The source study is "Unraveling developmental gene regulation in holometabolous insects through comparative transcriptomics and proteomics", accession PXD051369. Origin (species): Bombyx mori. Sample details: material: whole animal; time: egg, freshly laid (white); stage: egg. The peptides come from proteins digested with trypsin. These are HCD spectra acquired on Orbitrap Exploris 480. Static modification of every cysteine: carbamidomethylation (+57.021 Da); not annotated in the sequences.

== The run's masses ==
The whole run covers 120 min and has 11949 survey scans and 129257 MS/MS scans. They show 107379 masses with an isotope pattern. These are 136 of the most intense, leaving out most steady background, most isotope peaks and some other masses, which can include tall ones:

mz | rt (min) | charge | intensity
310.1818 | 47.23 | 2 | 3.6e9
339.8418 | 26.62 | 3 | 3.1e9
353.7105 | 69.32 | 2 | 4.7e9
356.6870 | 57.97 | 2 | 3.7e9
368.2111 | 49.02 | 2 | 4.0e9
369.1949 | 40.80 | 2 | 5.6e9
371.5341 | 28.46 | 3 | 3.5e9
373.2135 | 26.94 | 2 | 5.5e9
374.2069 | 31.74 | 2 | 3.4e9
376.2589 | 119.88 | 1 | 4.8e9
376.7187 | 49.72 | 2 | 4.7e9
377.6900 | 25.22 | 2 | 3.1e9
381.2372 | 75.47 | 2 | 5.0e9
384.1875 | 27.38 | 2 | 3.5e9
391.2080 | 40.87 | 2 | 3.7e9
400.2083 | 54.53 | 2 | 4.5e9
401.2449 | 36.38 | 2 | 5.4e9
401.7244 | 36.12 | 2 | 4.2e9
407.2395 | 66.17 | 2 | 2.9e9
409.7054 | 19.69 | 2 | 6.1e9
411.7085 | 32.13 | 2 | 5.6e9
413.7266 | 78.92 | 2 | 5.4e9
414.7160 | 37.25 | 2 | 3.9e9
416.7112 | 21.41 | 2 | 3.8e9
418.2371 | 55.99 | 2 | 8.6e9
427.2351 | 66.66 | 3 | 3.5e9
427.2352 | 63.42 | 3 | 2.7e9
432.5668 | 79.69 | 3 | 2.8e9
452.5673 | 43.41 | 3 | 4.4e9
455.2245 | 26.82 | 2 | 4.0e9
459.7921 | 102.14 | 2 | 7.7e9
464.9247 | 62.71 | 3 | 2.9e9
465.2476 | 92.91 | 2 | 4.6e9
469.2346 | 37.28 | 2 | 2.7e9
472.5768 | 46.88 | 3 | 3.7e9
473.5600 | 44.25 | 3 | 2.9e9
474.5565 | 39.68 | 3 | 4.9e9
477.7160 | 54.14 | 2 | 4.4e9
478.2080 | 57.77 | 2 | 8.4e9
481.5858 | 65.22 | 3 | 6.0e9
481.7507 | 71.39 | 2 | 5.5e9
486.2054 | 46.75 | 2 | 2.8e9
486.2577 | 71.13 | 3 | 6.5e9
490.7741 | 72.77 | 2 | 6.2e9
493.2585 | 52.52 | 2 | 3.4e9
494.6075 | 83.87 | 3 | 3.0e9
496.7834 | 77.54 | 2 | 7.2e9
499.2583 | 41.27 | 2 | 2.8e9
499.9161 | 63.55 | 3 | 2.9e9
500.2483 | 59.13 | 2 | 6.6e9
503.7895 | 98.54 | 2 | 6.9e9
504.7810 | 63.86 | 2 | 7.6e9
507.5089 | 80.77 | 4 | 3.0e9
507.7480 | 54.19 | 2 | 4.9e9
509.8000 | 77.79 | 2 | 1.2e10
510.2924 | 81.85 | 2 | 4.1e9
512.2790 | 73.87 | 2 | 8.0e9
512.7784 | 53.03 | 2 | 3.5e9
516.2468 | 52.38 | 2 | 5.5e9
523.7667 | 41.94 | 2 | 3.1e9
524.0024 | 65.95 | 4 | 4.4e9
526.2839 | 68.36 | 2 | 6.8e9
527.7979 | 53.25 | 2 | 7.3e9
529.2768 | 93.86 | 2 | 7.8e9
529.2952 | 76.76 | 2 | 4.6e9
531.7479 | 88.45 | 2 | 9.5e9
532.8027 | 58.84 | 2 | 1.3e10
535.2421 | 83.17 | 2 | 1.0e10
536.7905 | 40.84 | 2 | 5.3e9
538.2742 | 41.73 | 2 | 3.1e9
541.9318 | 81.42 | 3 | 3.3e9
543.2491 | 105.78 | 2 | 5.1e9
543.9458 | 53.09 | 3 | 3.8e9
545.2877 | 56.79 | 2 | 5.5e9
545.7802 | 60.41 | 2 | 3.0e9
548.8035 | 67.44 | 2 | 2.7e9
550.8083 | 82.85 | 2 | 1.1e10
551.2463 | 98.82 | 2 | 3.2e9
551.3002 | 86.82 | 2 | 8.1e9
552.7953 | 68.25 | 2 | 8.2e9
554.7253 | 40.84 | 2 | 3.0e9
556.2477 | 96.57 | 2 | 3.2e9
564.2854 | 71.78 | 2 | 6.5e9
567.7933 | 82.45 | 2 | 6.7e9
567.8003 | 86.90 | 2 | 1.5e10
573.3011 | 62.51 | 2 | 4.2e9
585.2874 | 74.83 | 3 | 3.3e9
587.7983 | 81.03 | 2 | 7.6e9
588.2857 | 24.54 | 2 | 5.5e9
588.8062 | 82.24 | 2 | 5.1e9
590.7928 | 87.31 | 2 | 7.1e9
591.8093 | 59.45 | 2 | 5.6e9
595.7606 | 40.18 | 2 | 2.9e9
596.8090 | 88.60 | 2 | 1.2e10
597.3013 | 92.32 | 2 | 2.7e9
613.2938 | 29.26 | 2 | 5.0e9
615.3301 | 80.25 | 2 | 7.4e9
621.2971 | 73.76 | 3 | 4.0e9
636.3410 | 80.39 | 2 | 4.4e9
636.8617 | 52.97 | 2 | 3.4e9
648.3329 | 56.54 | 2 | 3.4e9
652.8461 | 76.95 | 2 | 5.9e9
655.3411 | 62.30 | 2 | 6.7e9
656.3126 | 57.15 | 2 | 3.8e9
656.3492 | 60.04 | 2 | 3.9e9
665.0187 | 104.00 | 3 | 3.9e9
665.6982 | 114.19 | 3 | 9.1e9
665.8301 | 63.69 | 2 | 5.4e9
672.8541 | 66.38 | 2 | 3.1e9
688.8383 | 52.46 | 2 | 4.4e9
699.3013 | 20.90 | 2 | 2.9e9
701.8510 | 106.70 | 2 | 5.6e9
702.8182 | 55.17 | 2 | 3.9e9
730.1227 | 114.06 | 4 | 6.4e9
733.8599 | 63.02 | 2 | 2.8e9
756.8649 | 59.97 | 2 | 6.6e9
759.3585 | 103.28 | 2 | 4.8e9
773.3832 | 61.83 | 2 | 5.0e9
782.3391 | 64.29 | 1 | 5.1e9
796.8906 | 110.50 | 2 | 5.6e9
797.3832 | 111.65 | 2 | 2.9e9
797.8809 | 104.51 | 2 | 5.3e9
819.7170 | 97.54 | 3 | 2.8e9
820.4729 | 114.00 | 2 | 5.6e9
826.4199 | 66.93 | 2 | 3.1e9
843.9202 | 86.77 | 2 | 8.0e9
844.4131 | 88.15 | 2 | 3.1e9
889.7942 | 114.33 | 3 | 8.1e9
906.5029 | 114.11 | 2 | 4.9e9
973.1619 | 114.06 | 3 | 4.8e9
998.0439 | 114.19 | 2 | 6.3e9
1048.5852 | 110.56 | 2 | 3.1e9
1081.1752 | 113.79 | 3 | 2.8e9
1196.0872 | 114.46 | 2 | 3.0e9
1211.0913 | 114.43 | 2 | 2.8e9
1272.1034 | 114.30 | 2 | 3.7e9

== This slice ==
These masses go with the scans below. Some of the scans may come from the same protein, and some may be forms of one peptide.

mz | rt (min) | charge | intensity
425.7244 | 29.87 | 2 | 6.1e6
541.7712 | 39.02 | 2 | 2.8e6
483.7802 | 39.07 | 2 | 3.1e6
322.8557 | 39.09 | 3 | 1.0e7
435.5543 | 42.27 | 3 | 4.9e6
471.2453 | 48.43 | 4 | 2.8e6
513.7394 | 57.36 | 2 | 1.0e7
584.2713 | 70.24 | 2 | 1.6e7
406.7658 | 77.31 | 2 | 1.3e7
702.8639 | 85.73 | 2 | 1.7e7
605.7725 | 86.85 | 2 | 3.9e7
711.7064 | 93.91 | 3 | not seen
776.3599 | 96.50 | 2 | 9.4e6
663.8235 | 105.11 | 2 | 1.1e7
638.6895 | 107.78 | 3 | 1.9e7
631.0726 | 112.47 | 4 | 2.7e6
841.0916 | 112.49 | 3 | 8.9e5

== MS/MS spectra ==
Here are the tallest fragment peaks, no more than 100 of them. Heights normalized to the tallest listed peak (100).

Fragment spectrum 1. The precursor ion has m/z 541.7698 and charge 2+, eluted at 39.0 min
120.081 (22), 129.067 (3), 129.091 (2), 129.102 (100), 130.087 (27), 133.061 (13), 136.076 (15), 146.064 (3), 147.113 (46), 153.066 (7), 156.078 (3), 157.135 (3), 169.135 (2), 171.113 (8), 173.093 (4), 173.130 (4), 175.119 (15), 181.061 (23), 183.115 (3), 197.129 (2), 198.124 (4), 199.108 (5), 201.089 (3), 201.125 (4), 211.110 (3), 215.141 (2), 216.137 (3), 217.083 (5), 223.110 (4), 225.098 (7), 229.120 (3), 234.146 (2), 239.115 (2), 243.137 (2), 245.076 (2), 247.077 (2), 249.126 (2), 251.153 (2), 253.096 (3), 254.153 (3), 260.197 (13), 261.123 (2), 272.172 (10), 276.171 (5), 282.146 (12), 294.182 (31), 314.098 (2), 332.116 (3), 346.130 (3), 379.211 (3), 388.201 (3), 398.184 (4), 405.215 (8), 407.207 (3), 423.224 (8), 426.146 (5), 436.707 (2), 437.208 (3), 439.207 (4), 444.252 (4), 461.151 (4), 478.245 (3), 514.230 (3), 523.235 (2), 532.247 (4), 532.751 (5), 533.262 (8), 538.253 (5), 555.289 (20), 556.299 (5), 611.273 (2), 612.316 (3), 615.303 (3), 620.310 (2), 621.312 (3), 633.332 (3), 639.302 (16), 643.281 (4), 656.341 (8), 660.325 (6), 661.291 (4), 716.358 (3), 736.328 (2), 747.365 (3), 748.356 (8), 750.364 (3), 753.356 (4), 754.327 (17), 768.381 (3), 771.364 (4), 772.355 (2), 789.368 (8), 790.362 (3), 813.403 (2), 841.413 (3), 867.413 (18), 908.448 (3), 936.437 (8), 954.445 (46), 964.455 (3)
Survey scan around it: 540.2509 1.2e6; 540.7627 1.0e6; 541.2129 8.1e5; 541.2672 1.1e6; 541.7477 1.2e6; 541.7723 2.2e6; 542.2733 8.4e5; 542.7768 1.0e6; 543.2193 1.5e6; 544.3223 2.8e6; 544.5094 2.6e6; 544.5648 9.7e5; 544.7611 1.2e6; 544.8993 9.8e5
ID: KSLDTDEFK
Reliability: confident, 99%
Fragment matches:
* 120.081 = F immonium
* 129.102 = y1-H2O
* 130.087 = y1-NH3
* 147.113 = y1
* 198.124 = b2-H2O
* 199.108 = b2-NH3
* 216.137 = b2
* 276.171 = y2-H2O
* 294.182 = y2
* 405.215 = y3-H2O
* 423.224 = y3
* 444.252 = b4
* 461.151 = internal DTDE
* 533.262 = prec-NH3²⁺
* 538.253 = y4
* 639.302 = y5
* 660.325 = b6
* 736.328 = y6-H2O
* 754.327 = y6
* 771.364 = b7-H2O
* 789.368 = b7
* 867.413 = y7
* 936.437 = b8
* 954.445 = y8

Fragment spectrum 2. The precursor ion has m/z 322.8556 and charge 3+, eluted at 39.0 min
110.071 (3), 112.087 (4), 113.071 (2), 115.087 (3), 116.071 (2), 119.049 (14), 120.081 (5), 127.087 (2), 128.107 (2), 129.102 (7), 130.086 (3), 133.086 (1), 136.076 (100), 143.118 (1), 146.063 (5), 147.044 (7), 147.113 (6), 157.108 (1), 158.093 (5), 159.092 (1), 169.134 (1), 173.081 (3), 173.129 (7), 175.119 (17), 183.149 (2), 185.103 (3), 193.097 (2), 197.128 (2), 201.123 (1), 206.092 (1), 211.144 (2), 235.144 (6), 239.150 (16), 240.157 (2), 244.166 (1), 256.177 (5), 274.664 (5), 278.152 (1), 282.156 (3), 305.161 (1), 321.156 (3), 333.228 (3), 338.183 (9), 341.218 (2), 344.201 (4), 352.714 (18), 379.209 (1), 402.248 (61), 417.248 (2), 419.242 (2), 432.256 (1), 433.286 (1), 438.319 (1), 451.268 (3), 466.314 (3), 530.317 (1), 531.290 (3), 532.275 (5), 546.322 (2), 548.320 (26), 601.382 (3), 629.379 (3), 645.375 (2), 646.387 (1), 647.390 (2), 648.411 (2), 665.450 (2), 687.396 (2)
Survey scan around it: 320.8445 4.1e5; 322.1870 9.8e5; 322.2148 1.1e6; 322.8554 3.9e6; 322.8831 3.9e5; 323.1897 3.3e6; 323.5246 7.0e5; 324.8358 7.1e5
ID: YVRPLYR
Reliability: confident, 99%
Fragment matches:
* 112.087 = R-NH3 immonium
* 136.076 = Y immonium
* 157.108 = y1-H2O
* 158.093 = y1-NH3
* 175.119 = y1
* 183.149 = internal PL-CO
* 211.144 = internal PL
* 235.144 = a2
* 256.177 = internal VR
* 274.664 = y4²⁺
* 321.156 = y2-NH3
* 338.183 = y2
* 344.201 = y5-NH3²⁺
* 352.714 = y5²⁺
* 402.248 = y6²⁺
* 419.242 = b3
* 451.268 = y3
* 466.314 = internal VRPL
* 531.290 = y4-NH3
* 548.320 = y4
* 601.382 = a5
* 629.379 = b5
* 687.396 = y5-NH3

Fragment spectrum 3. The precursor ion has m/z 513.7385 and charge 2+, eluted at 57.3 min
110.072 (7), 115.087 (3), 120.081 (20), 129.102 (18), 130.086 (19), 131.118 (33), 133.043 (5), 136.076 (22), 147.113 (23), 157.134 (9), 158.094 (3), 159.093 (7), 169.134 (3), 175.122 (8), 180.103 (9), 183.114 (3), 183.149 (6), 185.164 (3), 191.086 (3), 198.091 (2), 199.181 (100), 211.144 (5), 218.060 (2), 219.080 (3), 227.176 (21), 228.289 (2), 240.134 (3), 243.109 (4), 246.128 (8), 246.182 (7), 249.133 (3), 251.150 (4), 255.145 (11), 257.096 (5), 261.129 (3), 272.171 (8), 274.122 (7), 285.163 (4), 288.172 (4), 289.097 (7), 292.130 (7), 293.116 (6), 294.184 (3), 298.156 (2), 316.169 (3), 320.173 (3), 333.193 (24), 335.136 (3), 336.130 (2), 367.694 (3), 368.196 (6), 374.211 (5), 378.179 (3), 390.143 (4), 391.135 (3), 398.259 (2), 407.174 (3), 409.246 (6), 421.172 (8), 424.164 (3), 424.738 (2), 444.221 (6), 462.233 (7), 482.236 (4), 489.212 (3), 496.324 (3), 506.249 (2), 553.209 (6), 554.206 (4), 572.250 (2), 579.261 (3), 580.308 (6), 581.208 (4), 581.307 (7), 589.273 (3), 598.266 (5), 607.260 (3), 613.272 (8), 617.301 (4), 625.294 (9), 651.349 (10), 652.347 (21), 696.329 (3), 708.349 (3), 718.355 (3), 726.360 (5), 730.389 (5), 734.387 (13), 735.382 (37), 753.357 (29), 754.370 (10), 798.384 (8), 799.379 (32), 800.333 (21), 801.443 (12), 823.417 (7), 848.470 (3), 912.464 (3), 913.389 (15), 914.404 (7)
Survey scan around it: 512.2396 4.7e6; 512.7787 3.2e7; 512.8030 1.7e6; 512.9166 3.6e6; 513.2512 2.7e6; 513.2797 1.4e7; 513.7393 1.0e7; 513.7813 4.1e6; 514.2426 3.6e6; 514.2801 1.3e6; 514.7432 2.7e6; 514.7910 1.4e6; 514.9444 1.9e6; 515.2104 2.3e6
ID: LCGAYEWK
Reliability: confident, 99%
Fragment matches:
* 129.102 = y1-H2O
* 130.086 = y1-NH3
* 133.043 = C(cam) immonium
* 136.076 = Y immonium
* 147.113 = y1
* 159.093 = W immonium
* 246.128 = a2
* 274.122 = b2
* 289.097 = internal CGA
* 292.130 = internal GAY
* 316.169 = y2-NH3
* 333.193 = y2
* 421.172 = internal GAYE
* 444.221 = y3-H2O
* 462.233 = y3
* 625.294 = y4
* 696.329 = y5
* 753.357 = y6
* 913.389 = y7
Probably co-isolated: LIM[Oxidation]AGNYVK (2+, m/z 512.78): b2 227.176, y2 246.182, b3 374.211, y3 409.246, y5 580.308, y6 651.349, y7 798.384

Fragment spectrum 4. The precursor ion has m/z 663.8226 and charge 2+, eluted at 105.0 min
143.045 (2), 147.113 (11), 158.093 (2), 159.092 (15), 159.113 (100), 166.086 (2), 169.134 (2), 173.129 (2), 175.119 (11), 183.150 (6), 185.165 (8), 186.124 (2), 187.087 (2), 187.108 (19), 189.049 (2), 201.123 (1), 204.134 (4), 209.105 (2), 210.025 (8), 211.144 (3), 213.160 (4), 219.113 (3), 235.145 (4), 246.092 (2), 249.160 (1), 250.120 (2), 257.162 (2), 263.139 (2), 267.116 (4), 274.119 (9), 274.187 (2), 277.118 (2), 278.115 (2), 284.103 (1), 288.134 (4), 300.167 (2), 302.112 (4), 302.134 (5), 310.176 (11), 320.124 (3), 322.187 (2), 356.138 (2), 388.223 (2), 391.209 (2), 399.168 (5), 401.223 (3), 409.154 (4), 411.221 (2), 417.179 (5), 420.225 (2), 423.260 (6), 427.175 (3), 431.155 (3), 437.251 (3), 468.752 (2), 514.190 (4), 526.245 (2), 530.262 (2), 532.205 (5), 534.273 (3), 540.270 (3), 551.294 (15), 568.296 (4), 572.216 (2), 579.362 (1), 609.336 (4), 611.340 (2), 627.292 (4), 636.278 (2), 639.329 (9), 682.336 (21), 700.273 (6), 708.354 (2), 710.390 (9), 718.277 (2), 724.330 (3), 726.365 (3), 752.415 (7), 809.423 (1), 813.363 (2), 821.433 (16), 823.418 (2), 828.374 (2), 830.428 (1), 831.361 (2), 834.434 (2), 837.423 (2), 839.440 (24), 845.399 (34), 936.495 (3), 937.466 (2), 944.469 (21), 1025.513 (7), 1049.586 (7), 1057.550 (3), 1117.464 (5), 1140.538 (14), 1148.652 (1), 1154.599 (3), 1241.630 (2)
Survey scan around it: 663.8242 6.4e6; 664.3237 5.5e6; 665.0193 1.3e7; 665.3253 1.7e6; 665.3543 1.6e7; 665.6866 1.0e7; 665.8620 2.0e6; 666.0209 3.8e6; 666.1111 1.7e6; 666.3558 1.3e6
ID: SVDWETWLYK
Reliability: confident, 99%
Fragment matches:
* 147.113 = y1
* 159.092 = W immonium
* 159.113 = a2
* 187.108 = b2
* 274.119 = internal DW-CO
* 288.134 = internal TW
* 302.112 = internal DW
* 302.134 = b3
* 310.176 = y2
* 399.168 = internal WET-H2O
* 417.179 = internal WET
* 423.260 = y3
* 431.155 = internal DWE
* 530.262 = internal ETWL
* 532.205 = internal DWET
* 609.336 = y4
* 710.390 = y5
* 839.440 = y6
* 1025.513 = y7
* 1140.538 = y8

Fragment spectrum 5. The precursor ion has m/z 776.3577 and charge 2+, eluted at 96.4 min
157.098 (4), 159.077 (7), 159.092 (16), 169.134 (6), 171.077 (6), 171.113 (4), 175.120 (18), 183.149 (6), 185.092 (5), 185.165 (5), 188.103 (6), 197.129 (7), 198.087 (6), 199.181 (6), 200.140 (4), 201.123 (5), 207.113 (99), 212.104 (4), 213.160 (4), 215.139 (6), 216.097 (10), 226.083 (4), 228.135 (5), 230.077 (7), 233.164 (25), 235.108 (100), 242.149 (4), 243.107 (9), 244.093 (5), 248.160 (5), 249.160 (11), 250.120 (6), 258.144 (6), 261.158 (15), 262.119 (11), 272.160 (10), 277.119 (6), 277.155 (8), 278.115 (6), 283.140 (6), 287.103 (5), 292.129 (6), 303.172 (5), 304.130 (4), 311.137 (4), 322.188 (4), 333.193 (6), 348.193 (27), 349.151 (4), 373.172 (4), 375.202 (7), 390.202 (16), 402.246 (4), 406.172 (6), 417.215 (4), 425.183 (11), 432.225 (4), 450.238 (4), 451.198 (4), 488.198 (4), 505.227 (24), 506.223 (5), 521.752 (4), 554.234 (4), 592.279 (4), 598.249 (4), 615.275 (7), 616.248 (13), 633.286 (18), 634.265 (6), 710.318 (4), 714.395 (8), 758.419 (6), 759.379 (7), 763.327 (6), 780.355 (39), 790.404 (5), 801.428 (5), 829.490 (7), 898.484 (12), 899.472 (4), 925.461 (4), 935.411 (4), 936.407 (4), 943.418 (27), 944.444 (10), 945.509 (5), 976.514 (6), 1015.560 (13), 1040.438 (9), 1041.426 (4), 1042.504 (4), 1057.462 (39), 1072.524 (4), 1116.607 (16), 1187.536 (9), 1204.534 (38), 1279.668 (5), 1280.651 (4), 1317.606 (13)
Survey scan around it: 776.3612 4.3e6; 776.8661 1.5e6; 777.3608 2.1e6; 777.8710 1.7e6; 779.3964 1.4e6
ID: AYLFNYFQDNEK
Reliability: confident, 99%
Fragment matches:
* 207.113 = a2
* 216.097 = internal QD-CO
* 230.077 = internal DN
* 233.164 = internal LF-CO
* 235.108 = b2
* 244.093 = internal QD
* 249.160 = internal YL-CO
* 250.120 = internal NY-CO
* 258.144 = y2-H2O
* 261.158 = internal LF
* 262.119 = internal FN
* 277.155 = internal YL
* 278.115 = internal NY
* 348.193 = b3
* 373.172 = y3-NH3
* 375.202 = internal LFN
* 390.202 = y3
* 425.183 = internal FNY
* 488.198 = y4-NH3
* 505.227 = y4
* 592.279 = b5-NH3
* 615.275 = y5-H2O
* 633.286 = y5
* 763.327 = y6-NH3
* 780.355 = y6
* 943.418 = y7
* 1040.438 = y8-NH3
* 1057.462 = y8
* 1204.534 = y9
* 1317.606 = y10

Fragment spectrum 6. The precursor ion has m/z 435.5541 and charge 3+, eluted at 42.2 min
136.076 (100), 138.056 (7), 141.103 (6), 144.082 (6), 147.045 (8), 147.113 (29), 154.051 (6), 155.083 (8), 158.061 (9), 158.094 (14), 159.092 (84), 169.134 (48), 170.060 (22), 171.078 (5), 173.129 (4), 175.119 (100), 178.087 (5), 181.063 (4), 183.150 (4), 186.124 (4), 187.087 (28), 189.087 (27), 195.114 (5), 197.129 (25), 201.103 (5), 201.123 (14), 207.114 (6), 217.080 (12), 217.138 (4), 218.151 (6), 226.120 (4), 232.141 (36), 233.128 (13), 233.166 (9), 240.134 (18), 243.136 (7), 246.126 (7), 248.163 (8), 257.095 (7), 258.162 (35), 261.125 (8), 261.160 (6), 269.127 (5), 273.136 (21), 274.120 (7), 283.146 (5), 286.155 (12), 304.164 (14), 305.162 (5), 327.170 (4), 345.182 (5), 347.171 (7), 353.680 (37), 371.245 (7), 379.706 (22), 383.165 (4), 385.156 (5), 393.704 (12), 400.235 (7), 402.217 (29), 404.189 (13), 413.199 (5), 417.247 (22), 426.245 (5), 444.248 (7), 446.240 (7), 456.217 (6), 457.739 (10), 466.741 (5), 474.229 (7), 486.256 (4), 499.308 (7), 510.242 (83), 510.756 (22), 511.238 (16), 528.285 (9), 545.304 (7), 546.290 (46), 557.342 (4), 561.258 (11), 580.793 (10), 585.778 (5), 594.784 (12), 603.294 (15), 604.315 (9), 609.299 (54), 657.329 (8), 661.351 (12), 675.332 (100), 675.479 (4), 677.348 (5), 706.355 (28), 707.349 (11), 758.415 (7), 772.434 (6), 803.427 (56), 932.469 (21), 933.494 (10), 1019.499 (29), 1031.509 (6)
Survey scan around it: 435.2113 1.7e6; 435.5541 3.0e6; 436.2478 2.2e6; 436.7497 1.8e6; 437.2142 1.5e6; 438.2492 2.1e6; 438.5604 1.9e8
ID: VWSEKEEIER
Reliability: confident, 99%
Fragment matches:
* 158.094 = y1-NH3
* 159.092 = W immonium
* 175.119 = y1
* 258.162 = a2
* 286.155 = b2
* 304.164 = y2
* 393.704 = y6-NH3²⁺
* 402.217 = y6²⁺
* 417.247 = y3
* 466.741 = y7²⁺
* 546.290 = y4
* 594.784 = y9-NH3²⁺
* 603.294 = y9²⁺
* 675.332 = y5
* 803.427 = y6
* 932.469 = y7
* 1019.499 = y8

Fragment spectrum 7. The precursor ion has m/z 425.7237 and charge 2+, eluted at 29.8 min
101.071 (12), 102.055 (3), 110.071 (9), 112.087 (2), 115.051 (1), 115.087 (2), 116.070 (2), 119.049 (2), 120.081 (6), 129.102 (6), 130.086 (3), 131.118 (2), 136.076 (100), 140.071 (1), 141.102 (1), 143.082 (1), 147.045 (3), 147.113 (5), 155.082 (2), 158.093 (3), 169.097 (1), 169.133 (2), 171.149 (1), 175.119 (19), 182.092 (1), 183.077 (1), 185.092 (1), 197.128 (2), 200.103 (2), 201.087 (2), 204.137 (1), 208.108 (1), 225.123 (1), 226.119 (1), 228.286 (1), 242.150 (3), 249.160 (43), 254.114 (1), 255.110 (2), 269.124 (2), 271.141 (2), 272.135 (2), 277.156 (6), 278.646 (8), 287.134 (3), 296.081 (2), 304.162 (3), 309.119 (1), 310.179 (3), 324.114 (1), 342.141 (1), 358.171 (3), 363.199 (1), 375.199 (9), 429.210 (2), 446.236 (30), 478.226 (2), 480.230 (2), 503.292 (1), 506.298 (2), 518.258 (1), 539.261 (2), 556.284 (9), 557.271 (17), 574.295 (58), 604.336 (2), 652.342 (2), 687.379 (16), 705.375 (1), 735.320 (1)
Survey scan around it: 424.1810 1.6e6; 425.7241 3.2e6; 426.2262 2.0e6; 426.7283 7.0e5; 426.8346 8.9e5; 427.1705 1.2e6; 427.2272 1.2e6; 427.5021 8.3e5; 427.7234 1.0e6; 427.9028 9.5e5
ID: YLQAAER
Reliability: confident, 99%
Fragment matches:
* 101.071 = Q immonium
* 102.055 = E immonium
* 112.087 = R-NH3 immonium
* 115.087 = internal AA-CO
* 136.076 = Y immonium
* 143.082 = internal AA
* 158.093 = y1-NH3
* 175.119 = y1
* 183.077 = internal AE-H2O
* 200.103 = internal QA
* 201.087 = internal AE
* 242.150 = internal LQ
* 249.160 = a2
* 271.141 = internal QAA
* 277.156 = b2
* 278.646 = y5-H2O²⁺
* 287.134 = y2-NH3
* 304.162 = y2
* 358.171 = y3-NH3
* 375.199 = y3
* 429.210 = y4-NH3
* 446.236 = y4
* 556.284 = y5-H2O
* 557.271 = y5-NH3
* 574.295 = y5
* 687.379 = y6

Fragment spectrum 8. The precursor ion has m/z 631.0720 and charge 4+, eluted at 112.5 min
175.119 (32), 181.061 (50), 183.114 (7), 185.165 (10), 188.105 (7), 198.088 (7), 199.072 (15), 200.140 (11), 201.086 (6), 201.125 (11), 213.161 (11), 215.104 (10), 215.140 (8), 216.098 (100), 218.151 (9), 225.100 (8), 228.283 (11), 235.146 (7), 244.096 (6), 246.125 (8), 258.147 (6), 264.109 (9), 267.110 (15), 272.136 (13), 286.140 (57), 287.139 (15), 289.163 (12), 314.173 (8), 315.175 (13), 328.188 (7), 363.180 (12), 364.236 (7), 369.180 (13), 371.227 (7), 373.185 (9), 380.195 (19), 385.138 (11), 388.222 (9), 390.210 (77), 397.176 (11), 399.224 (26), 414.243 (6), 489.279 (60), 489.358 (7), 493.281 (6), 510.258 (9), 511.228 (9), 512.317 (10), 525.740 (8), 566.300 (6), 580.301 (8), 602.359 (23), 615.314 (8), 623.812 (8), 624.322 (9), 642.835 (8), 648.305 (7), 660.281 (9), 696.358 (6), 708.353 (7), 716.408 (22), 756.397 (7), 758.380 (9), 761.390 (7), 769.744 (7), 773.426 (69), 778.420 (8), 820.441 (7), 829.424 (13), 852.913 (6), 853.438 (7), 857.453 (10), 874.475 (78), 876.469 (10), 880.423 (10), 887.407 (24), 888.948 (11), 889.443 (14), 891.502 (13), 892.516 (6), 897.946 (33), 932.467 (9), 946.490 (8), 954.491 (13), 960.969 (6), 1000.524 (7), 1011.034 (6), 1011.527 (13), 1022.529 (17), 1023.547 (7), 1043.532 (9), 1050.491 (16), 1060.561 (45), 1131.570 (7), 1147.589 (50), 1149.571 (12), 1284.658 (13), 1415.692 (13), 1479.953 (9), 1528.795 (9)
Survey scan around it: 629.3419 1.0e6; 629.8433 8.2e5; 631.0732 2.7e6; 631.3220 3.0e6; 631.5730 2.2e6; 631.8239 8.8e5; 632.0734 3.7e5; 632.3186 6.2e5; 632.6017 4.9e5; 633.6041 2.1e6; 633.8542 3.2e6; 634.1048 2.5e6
ID: SQADVLIHEIMHSWTGNLVTNR
Reliability: confident, 99%
Fragment matches:
* 175.119 = y1
* 183.114 = internal VT-H2O
* 185.165 = internal VL-CO
* 188.105 = a2
* 198.088 = b2-H2O
* 199.072 = b2-NH3
* 201.125 = internal VT
* 213.161 = internal VL
* 215.104 = internal DV
* 216.098 = b2
* 225.100 = internal HS
* 267.110 = internal HE
* 272.136 = y2-NH3
* 286.140 = internal ADV
* 287.139 = b3
* 289.163 = y2
* 328.188 = internal DVL
* 364.236 = internal LIH
* 373.185 = y3-NH3
* 380.195 = internal IHE
* 385.138 = b4-NH3
* 390.210 = y3
* 399.224 = internal ADVL
* 489.279 = y4
* 493.281 = internal LIHE
* 510.258 = y13³⁺
* 602.359 = y5
* 642.835 = y11²⁺
* 708.353 = y12²⁺
* 716.408 = y6
* 756.397 = y7-NH3
* 773.426 = y7
* 829.424 = y14²⁺
* 857.453 = y8-NH3
* 874.475 = y8
* 888.948 = y15-H2O²⁺
* 889.443 = y15-NH3²⁺
* 897.946 = y15²⁺
* 954.491 = y16²⁺
* 1011.034 = y17²⁺
* 1043.532 = y9-NH3
* 1060.561 = y9
* 1147.589 = y10
* 1284.658 = y11
* 1415.692 = y12
* 1528.795 = y13

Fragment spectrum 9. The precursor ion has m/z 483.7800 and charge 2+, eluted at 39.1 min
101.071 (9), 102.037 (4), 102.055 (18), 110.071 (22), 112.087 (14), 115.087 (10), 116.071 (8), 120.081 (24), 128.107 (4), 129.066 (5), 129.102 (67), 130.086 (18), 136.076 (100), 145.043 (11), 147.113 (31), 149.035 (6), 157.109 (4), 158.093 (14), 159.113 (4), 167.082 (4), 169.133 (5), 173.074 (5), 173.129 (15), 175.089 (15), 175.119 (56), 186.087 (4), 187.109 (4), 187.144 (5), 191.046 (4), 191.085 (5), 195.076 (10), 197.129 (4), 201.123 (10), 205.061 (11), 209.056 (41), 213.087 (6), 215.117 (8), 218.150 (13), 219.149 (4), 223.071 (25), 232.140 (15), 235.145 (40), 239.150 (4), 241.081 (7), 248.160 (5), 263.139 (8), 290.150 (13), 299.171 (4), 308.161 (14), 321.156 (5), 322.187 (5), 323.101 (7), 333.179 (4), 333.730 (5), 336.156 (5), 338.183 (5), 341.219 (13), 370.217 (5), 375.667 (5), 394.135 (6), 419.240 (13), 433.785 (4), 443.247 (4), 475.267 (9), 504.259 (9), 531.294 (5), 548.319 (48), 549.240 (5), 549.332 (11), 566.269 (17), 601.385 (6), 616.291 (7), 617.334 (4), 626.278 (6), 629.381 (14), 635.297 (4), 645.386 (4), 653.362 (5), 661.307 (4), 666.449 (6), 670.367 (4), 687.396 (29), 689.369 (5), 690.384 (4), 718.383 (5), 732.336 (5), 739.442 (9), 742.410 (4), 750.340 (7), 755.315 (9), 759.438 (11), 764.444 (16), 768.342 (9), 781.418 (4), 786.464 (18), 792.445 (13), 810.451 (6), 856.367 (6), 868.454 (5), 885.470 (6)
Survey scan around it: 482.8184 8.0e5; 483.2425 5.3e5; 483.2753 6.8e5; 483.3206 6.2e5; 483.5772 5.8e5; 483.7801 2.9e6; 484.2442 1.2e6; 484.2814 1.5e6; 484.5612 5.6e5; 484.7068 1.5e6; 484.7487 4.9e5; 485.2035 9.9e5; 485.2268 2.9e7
Same neutral mass as scan 2, in a different charge state and at about the same time. Shared peaks include scan 2's b3, b5, y1, y2 and y4.
ID: YVRPLYR
Reliability: leaning, 70%
Alternatives: another sequence or form, doubtful, 30%
Fragment matches:
* 112.087 = R-NH3 immonium
* 136.076 = Y immonium
* 157.109 = y1-H2O
* 158.093 = y1-NH3
* 175.119 = y1
* 235.145 = a2
* 263.139 = b2
* 321.156 = y2-NH3
* 338.183 = y2
* 419.240 = b3
* 475.267 = prec-NH3²⁺
* 531.294 = y4-NH3
* 548.319 = y4
* 601.385 = a5
* 629.381 = b5
* 687.396 = y5-NH3
* 764.444 = a6
* 786.464 = y6-NH3
* 792.445 = b6

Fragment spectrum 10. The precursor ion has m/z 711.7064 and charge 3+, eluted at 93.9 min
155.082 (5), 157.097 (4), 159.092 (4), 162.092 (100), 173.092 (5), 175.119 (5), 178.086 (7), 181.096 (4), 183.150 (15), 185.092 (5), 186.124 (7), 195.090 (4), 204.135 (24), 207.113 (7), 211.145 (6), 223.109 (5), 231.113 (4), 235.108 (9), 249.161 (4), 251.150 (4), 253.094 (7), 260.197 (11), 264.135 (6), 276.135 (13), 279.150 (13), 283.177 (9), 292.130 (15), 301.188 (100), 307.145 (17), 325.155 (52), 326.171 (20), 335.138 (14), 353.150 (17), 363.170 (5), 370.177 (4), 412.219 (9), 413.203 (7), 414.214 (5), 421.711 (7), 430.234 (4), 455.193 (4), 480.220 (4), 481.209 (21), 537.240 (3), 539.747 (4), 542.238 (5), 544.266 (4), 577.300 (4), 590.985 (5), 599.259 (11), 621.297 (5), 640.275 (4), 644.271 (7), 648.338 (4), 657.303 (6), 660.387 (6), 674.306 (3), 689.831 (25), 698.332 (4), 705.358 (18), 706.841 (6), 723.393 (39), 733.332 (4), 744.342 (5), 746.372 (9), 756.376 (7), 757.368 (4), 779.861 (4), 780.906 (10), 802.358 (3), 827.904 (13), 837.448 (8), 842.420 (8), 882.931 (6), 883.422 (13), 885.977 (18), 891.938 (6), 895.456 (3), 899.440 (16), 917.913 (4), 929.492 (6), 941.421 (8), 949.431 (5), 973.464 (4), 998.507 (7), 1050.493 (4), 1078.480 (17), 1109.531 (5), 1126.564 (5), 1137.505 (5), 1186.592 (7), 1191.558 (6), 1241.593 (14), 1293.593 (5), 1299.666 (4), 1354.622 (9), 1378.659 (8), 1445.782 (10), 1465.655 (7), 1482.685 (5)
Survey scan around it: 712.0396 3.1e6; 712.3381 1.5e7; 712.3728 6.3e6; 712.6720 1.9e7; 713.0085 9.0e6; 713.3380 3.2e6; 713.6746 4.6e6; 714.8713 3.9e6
ID: GAFSPLDPSSFSRPEQAVIK
Reliability: fairly confident, 90%
Fragment matches:
* 260.197 = y2
* 276.135 = b3
* 363.170 = b4
* 723.393 = y13²⁺
* 779.861 = b15-NH3²⁺
* 780.906 = y14²⁺
* 837.448 = y15²⁺
* 885.977 = y16²⁺
* 929.492 = y17²⁺
* 1445.782 = y13

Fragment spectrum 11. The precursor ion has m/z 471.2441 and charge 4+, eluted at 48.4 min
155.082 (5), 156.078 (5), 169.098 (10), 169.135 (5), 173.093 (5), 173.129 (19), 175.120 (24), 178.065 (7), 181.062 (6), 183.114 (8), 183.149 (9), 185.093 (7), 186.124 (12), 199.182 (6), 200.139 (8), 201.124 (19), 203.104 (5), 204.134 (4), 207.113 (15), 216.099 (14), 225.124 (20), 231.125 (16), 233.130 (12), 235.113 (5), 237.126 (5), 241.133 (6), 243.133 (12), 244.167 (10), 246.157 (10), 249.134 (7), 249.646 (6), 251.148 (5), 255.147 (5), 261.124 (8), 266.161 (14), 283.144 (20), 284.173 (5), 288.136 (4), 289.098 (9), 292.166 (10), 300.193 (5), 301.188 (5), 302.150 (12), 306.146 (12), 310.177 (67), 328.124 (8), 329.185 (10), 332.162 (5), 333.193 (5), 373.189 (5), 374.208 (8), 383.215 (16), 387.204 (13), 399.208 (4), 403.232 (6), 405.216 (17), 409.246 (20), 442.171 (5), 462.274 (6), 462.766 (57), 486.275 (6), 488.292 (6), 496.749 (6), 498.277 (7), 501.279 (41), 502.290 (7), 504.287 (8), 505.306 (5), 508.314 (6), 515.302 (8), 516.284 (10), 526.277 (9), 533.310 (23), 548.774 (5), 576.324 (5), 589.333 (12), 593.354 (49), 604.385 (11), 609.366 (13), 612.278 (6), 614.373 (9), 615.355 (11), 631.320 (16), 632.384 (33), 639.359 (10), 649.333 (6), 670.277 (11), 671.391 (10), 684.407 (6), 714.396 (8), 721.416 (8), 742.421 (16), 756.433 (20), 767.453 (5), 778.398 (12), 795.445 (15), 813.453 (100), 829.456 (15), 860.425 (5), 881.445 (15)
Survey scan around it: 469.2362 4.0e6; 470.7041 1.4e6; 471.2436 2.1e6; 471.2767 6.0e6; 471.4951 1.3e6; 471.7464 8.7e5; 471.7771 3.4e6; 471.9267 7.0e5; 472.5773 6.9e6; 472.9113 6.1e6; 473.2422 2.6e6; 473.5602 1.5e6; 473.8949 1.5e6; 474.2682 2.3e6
ID: KHPYLFSQCQPIHAR
Reliability: fairly confident, 90%
Fragment matches:
* 175.120 = y1
* 246.157 = y2
* 249.134 = b2-NH3
* 266.161 = b2
* 383.215 = y3
* 496.749 = y8-NH3²⁺
* 526.277 = b4
* 548.774 = y9²⁺
* 576.324 = y5-NH3
* 593.354 = y5
* 639.359 = b5
* 721.416 = y6
* 881.445 = y7
Probably co-isolated: KGFTVVYK (2+, m/z 471.28): b2 186.124, y2 310.177, b3 333.193, y3 409.246, y4 508.314, b5 533.310, y5 609.366, y6 756.433, b7 795.445, y7 813.453

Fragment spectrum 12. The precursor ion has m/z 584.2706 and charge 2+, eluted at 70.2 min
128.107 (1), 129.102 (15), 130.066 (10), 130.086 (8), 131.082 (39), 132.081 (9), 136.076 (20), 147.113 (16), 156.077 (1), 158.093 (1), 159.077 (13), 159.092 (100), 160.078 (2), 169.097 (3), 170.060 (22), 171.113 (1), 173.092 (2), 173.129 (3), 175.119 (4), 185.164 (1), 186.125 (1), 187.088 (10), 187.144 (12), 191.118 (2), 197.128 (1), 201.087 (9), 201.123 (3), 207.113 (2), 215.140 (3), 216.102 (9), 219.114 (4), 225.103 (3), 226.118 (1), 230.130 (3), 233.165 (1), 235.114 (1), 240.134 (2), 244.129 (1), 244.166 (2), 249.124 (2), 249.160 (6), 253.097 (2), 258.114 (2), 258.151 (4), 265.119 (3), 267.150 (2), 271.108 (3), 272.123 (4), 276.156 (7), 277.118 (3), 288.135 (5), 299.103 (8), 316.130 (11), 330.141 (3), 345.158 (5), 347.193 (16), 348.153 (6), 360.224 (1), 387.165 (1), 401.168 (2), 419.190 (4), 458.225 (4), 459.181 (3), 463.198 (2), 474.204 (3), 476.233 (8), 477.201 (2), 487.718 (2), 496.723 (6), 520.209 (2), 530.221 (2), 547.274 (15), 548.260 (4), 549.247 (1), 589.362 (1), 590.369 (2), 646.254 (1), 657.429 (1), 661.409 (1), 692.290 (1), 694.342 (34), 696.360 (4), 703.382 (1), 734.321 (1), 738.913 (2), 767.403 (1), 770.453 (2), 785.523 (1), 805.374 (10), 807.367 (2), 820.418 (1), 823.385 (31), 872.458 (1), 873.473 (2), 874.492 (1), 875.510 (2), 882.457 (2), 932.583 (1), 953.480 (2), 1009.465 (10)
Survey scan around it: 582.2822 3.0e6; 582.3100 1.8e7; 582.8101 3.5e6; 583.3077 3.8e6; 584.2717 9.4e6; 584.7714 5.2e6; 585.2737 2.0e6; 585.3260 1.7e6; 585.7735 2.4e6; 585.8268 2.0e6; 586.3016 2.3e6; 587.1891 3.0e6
ID: SAWEFAEAEK
Reliability: confident, 99%
Fragment matches:
* 129.102 = y1-H2O
* 130.086 = y1-NH3
* 131.082 = a2
* 147.113 = y1
* 159.077 = b2
* 159.092 = W immonium
* 160.078 = b2 M+1
* 173.092 = internal AE-CO
* 191.118 = internal FA-CO
* 201.087 = internal AE
* 219.114 = internal FA
* 249.124 = internal EF-CO
* 272.123 = internal AEA
* 276.156 = y2
* 277.118 = internal EF
* 288.135 = internal WE-CO
* 316.130 = internal WE
* 345.158 = b3
* 347.193 = y3
* 387.165 = internal AWE
* 401.168 = internal AEAE
* 419.190 = internal FAEA
* 458.225 = y4-H2O
* 463.198 = internal WEF
* 474.204 = b4
* 476.233 = y4
* 477.201 = internal EFAE
* 496.723 = y8-NH3²⁺
* 547.274 = y5
* 694.342 = y6
* 805.374 = y7-H2O
* 823.385 = y7
* 1009.465 = y8

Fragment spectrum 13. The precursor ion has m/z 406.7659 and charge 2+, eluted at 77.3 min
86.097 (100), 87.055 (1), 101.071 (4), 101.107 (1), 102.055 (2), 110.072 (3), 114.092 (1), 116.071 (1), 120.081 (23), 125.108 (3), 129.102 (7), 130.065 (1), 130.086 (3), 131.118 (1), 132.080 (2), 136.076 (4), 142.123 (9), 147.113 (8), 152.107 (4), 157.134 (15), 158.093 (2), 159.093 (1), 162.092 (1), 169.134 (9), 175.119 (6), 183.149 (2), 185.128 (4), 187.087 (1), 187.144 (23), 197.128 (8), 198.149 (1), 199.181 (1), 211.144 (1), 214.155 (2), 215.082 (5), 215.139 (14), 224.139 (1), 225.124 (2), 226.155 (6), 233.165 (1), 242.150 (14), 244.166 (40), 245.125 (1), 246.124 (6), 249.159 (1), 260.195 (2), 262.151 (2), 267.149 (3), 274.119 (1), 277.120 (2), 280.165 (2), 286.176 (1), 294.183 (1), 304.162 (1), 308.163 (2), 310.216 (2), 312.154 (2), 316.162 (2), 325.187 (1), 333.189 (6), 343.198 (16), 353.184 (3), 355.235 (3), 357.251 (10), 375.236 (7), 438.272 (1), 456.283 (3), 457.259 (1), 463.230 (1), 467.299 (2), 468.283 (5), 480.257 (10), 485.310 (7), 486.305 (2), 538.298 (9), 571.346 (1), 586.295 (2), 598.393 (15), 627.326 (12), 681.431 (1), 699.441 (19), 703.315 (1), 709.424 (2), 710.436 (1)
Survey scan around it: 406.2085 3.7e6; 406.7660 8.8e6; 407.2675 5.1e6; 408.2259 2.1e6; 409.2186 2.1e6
ID: LTIQLPK
Reliability: fairly confident, 95%
Fragment matches:
* 86.097 = L/I immonium
* 101.071 = Q immonium
* 101.107 = K immonium
* 129.102 = y1-H2O
* 130.086 = y1-NH3
* 147.113 = y1
* 183.149 = internal LP-CO
* 187.144 = a2
* 197.128 = b2-H2O
* 211.144 = internal LP
* 214.155 = internal IQ-CO
* 215.139 = b2
* 226.155 = y2-H2O
* 242.150 = internal IQ
* 244.166 = y2
* 310.216 = b3-H2O
* 325.187 = internal TIQ-H2O
* 343.198 = internal TIQ
* 355.235 = internal IQL
* 357.251 = y3
* 438.272 = b4-H2O
* 456.283 = b4
* 467.299 = y4-H2O
* 468.283 = y4-NH3
* 485.310 = y4
* 598.393 = y5
* 681.431 = y6-H2O
* 699.441 = y6

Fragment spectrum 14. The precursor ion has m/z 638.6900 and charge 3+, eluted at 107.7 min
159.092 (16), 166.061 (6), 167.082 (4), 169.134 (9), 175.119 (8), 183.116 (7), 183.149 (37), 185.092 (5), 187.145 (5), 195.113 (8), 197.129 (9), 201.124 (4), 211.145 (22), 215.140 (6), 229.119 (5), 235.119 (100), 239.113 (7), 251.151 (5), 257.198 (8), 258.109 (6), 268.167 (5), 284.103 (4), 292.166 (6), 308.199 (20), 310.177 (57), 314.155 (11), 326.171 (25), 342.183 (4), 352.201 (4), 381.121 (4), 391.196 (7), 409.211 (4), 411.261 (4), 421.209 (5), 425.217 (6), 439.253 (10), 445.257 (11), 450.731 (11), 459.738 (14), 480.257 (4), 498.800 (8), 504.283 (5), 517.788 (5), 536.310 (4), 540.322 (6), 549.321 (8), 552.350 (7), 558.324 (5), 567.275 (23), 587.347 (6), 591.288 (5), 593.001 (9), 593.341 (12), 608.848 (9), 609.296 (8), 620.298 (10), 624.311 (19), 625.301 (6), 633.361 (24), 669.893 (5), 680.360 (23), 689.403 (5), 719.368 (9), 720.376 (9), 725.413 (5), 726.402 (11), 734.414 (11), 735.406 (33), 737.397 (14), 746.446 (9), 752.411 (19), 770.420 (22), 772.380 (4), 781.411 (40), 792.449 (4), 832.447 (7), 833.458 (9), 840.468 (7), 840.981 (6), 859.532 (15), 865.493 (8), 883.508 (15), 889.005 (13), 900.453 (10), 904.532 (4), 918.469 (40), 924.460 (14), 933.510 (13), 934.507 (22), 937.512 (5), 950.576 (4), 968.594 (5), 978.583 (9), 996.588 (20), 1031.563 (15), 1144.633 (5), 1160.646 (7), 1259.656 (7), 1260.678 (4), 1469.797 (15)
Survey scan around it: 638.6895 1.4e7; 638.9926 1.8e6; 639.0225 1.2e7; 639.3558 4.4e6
ID: HPPLPLDILHTLGAEYK
Reliability: confident, 99%
Fragment matches:
* 183.149 = internal PL-CO
* 187.145 = internal TL-CO
* 195.113 = internal PP
* 197.129 = internal TL-H2O
* 201.124 = internal LD-CO
* 211.145 = internal PL
* 215.140 = internal TL
* 229.119 = internal LD
* 235.119 = b2
* 239.113 = internal HT
* 251.151 = internal LH
* 258.109 = internal GAE
* 292.166 = y2-H2O
* 308.199 = internal PPL
* 310.177 = y2
* 314.155 = b3-H2O
* 326.171 = internal PLD
* 352.201 = internal LHT
* 421.209 = y3-H2O
* 439.253 = internal LPLD
* 445.257 = b4
* 450.731 = y8-H2O²⁺
* 459.738 = y8²⁺
* 498.800 = b9²⁺
* 536.310 = internal PLPLD
* 558.324 = b10-H2O²⁺
* 567.275 = y5
* 593.001 = y16³⁺
* 593.341 = y16³⁺ M+1
* 608.848 = b11-H2O²⁺
* 633.361 = internal PPLPLD
* 680.360 = y6
* 689.403 = internal PLDILH
* 726.402 = y13-H2O²⁺
* 735.406 = y13²⁺
* 752.411 = b7-H2O
* 770.420 = b7
* 781.411 = y7
* 840.468 = y15²⁺
* 865.493 = b8-H2O
* 883.508 = b8
* 889.005 = y16²⁺
* 900.453 = y8-H2O
* 918.469 = y8
* 968.594 = a9
* 978.583 = b9-H2O
* 996.588 = b9
* 1031.563 = y9
* 1144.633 = y10
* 1259.656 = y11
* 1469.797 = y13

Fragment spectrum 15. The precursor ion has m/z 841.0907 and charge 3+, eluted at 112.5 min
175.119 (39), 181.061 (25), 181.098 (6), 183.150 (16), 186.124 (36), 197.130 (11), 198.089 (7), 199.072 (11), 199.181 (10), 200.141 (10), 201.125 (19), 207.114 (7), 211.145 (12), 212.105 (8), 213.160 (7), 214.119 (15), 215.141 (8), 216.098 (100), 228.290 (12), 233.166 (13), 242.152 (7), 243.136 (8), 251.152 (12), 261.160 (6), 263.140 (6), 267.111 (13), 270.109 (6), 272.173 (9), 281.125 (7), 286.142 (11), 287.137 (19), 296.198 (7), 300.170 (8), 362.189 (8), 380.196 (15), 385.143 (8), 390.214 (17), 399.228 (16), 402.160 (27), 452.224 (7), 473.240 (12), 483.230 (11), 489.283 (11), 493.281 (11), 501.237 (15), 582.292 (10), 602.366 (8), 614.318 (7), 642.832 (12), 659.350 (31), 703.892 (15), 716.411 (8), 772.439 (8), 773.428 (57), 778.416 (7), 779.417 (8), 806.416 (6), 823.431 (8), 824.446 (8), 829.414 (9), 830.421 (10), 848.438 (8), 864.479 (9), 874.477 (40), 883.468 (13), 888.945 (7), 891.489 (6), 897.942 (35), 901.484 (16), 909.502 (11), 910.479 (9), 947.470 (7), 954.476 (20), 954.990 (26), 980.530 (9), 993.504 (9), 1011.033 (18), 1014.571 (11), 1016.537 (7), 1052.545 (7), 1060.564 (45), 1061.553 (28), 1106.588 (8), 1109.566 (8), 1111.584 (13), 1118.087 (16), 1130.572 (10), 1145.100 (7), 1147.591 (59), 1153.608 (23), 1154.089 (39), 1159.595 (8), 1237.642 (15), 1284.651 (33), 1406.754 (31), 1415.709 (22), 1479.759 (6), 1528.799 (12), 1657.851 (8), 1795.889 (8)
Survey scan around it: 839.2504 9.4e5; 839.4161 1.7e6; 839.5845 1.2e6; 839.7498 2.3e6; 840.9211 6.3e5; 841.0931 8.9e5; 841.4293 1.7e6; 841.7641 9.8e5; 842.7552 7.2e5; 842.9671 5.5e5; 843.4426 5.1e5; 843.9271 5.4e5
The same neutral mass as scan 8, at another charge and at about the same time. The peaks in common include that scan's y11, y11²⁺, y12, y13, y14²⁺, y15²⁺, y16²⁺ and y17²⁺.
ID: SQADVLIHEIMHSWTGNLVTNR
Reliability: confident, 99%
Fragment matches:
* 175.119 = y1
* 198.089 = b2-H2O
* 199.072 = b2-NH3
* 201.125 = internal VT
* 213.160 = internal VL
* 215.141 = internal EI-CO
* 216.098 = b2
* 243.136 = internal EI
* 251.152 = internal IH
* 267.111 = internal HE
* 270.109 = b3-NH3
* 286.142 = internal ADV
* 287.137 = b3
* 380.196 = internal IHE
* 385.143 = b4-NH3
* 390.214 = y3
* 399.228 = internal ADVL
* 402.160 = b4
* 473.240 = a5
* 483.230 = b5-H2O
* 489.283 = y4
* 493.281 = internal LIHE
* 501.237 = b5
* 602.366 = y5
* 614.318 = b6
* 642.832 = y11²⁺
* 716.411 = y6
* 773.428 = y7
* 829.414 = y14²⁺
* 864.479 = b8
* 874.477 = y8
* 888.945 = y15-H2O²⁺
* 897.942 = y15²⁺
* 954.476 = y16²⁺
* 993.504 = b9
* 1011.033 = y17²⁺
* 1060.564 = y9
* 1106.588 = b10
* 1109.566 = y19-NH3²⁺
* 1118.087 = y19²⁺
* 1130.572 = y10-NH3
* 1145.100 = y20-NH3²⁺
* 1147.591 = y10
* 1153.608 = y20²⁺
* 1237.642 = b11
* 1284.651 = y11
* 1415.709 = y12
* 1528.799 = y13
* 1657.851 = y14

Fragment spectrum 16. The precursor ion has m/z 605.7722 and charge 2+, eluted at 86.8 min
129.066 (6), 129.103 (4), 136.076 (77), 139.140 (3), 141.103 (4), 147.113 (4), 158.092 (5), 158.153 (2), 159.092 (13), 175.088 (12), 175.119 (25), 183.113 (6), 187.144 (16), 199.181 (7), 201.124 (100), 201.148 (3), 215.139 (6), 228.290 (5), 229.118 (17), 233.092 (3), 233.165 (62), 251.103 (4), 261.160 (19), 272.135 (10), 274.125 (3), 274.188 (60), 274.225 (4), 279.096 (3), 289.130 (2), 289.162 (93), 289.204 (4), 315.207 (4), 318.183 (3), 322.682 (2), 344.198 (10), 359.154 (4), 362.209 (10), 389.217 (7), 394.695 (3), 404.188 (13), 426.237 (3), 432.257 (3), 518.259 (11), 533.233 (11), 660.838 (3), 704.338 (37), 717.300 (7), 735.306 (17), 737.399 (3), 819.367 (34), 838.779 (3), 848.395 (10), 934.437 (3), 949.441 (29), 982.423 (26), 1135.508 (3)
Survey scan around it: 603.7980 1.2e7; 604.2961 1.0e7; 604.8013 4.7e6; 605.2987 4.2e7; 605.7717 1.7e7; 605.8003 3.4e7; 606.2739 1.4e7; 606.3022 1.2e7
ID: DLYDWEDVR
Reliability: confident, 99%
Fragment matches:
* 136.076 = Y immonium
* 158.092 = y1-NH3
* 159.092 = W immonium
* 175.119 = y1
* 201.124 = a2
* 229.118 = b2
* 251.103 = internal YD-CO
* 274.188 = y2
* 279.096 = internal YD
* 389.217 = y3
* 518.259 = y4
* 704.338 = y5
* 819.367 = y6
* 982.423 = y7

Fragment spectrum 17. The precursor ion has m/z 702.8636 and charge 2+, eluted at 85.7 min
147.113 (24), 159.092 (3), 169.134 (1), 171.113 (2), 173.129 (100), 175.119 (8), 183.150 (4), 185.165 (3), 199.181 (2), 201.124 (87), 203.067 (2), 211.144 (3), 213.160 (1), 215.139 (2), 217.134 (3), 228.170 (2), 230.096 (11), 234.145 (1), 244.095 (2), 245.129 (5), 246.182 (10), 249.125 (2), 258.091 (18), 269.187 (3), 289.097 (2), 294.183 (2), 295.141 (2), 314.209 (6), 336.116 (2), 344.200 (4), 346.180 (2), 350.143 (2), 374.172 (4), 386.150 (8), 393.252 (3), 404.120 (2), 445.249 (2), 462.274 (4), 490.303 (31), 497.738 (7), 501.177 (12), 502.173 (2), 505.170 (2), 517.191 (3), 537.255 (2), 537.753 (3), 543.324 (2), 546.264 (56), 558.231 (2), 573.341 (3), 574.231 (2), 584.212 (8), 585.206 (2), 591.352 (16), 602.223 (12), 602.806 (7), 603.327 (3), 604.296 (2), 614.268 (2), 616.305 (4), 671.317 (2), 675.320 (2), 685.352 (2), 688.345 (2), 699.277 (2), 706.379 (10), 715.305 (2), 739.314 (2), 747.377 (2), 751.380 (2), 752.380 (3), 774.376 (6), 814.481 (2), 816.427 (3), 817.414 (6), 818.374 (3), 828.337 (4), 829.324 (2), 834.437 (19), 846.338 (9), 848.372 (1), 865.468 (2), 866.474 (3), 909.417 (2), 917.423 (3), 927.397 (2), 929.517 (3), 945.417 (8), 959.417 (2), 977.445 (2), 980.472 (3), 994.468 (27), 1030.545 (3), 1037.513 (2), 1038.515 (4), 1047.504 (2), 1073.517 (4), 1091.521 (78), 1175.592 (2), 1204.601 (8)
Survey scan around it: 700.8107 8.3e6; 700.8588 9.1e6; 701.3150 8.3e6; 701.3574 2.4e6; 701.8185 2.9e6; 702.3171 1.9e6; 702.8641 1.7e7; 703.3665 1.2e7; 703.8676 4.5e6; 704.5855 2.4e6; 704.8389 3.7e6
ID: SILPCQDTPFVK
Reliability: confident, 99%
Fragment matches:
* 147.113 = y1
* 173.129 = a2
* 183.150 = internal LP-CO
* 201.124 = b2
* 211.144 = internal LP
* 217.134 = internal PF-CO
* 228.170 = y2-H2O
* 230.096 = internal PC-CO
* 244.095 = internal QD
* 245.129 = internal PF
* 246.182 = y2
* 258.091 = internal PC
* 289.097 = internal CQ
* 314.209 = b3
* 344.200 = internal PFV
* 386.150 = internal PCQ
* 393.252 = y3
* 490.303 = y4
* 497.738 = y8²⁺
* 501.177 = internal PCQD
* 505.170 = internal CQDT
* 537.255 = y9-H2O²⁺
* 537.753 = y9-NH3²⁺
* 546.264 = y9²⁺
* 573.341 = y5-H2O
* 591.352 = y5
* 602.223 = internal PCQDT
* 602.806 = y10²⁺
* 699.277 = internal PCQDTP
* 706.379 = y6
* 816.427 = y7-H2O
* 817.414 = y7-NH3
* 834.437 = y7
* 977.445 = y8-NH3
* 994.468 = y8
* 1073.517 = y9-H2O
* 1091.521 = y9
* 1204.601 = y10

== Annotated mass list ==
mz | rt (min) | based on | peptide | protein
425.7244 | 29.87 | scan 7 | YLQAAER | Peptidase M1 leukotriene A4 hydrolase/aminopeptidase C-terminal domain-containing protein (A0A8R2DLU4)
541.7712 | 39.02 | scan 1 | KSLDTDEFK | Peptidase M1 leukotriene A4 hydrolase/aminopeptidase C-terminal domain-containing protein (A0A8R2DLU4)
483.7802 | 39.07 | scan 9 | YVRPLYR (uncertain) | Peptidase M1 leukotriene A4 hydrolase/aminopeptidase C-terminal domain-containing protein (A0A8R2DLU4), if the peptide is right
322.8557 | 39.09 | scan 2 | YVRPLYR | Peptidase M1 leukotriene A4 hydrolase/aminopeptidase C-terminal domain-containing protein (A0A8R2DLU4)
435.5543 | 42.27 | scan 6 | VWSEKEEIER | Peptidase M1 leukotriene A4 hydrolase/aminopeptidase C-terminal domain-containing protein (A0A8R2DLU4)
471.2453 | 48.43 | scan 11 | KHPYLFSQCQPIHAR | Peptidase M1 leukotriene A4 hydrolase/aminopeptidase C-terminal domain-containing protein (A0A8R2DLU4)
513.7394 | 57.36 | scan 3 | LCGAYEWK | Peptidase M1 leukotriene A4 hydrolase/aminopeptidase C-terminal domain-containing protein (A0A8R2DLU4)
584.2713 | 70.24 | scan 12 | SAWEFAEAEK | Peptidase M1 leukotriene A4 hydrolase/aminopeptidase C-terminal domain-containing protein (A0A8R2DLU4)
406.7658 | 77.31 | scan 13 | LTIQLPK | Peptidase M1 leukotriene A4 hydrolase/aminopeptidase C-terminal domain-containing protein (A0A8R2DLU4)
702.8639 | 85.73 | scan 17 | SILPCQDTPFVK | Peptidase M1 leukotriene A4 hydrolase/aminopeptidase C-terminal domain-containing protein (A0A8R2DLU4)
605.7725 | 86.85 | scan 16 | DLYDWEDVR | Peptidase M1 leukotriene A4 hydrolase/aminopeptidase C-terminal domain-containing protein (A0A8R2DLU4)
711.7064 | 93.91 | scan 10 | GAFSPLDPSSFSRPEQAVIK | Peptidase M1 leukotriene A4 hydrolase/aminopeptidase C-terminal domain-containing protein (A0A8R2DLU4)
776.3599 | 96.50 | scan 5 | AYLFNYFQDNEK | Peptidase M1 leukotriene A4 hydrolase/aminopeptidase C-terminal domain-containing protein (A0A8R2DLU4)
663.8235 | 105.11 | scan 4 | SVDWETWLYK | Peptidase M1 leukotriene A4 hydrolase/aminopeptidase C-terminal domain-containing protein (A0A8R2DLU4)
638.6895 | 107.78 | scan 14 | HPPLPLDILHTLGAEYK | Peptidase M1 leukotriene A4 hydrolase/aminopeptidase C-terminal domain-containing protein (A0A8R2DLU4)
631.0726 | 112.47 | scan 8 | SQADVLIHEIMHSWTGNLVTNR | Peptidase M1 leukotriene A4 hydrolase/aminopeptidase C-terminal domain-containing protein (A0A8R2DLU4)
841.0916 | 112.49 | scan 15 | SQADVLIHEIMHSWTGNLVTNR | Peptidase M1 leukotriene A4 hydrolase/aminopeptidase C-terminal domain-containing protein (A0A8R2DLU4)

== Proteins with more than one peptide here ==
- Scans 1, 2, 3, 4, 5, 6, 7, 8, 10, 11, 12, 13, 14, 15, 16 and 17: 15 peptides of Peptidase M1 leukotriene A4 hydrolase/aminopeptidase C-terminal domain-containing protein (732953, A0A8R2DLU4). These scans cover residues 66-85, 151-157, 261-287, 347-381, 415-436, 550-570, 573-582, 638-654 and 695-710 of its 740 residues. Scan 9 may belong here too.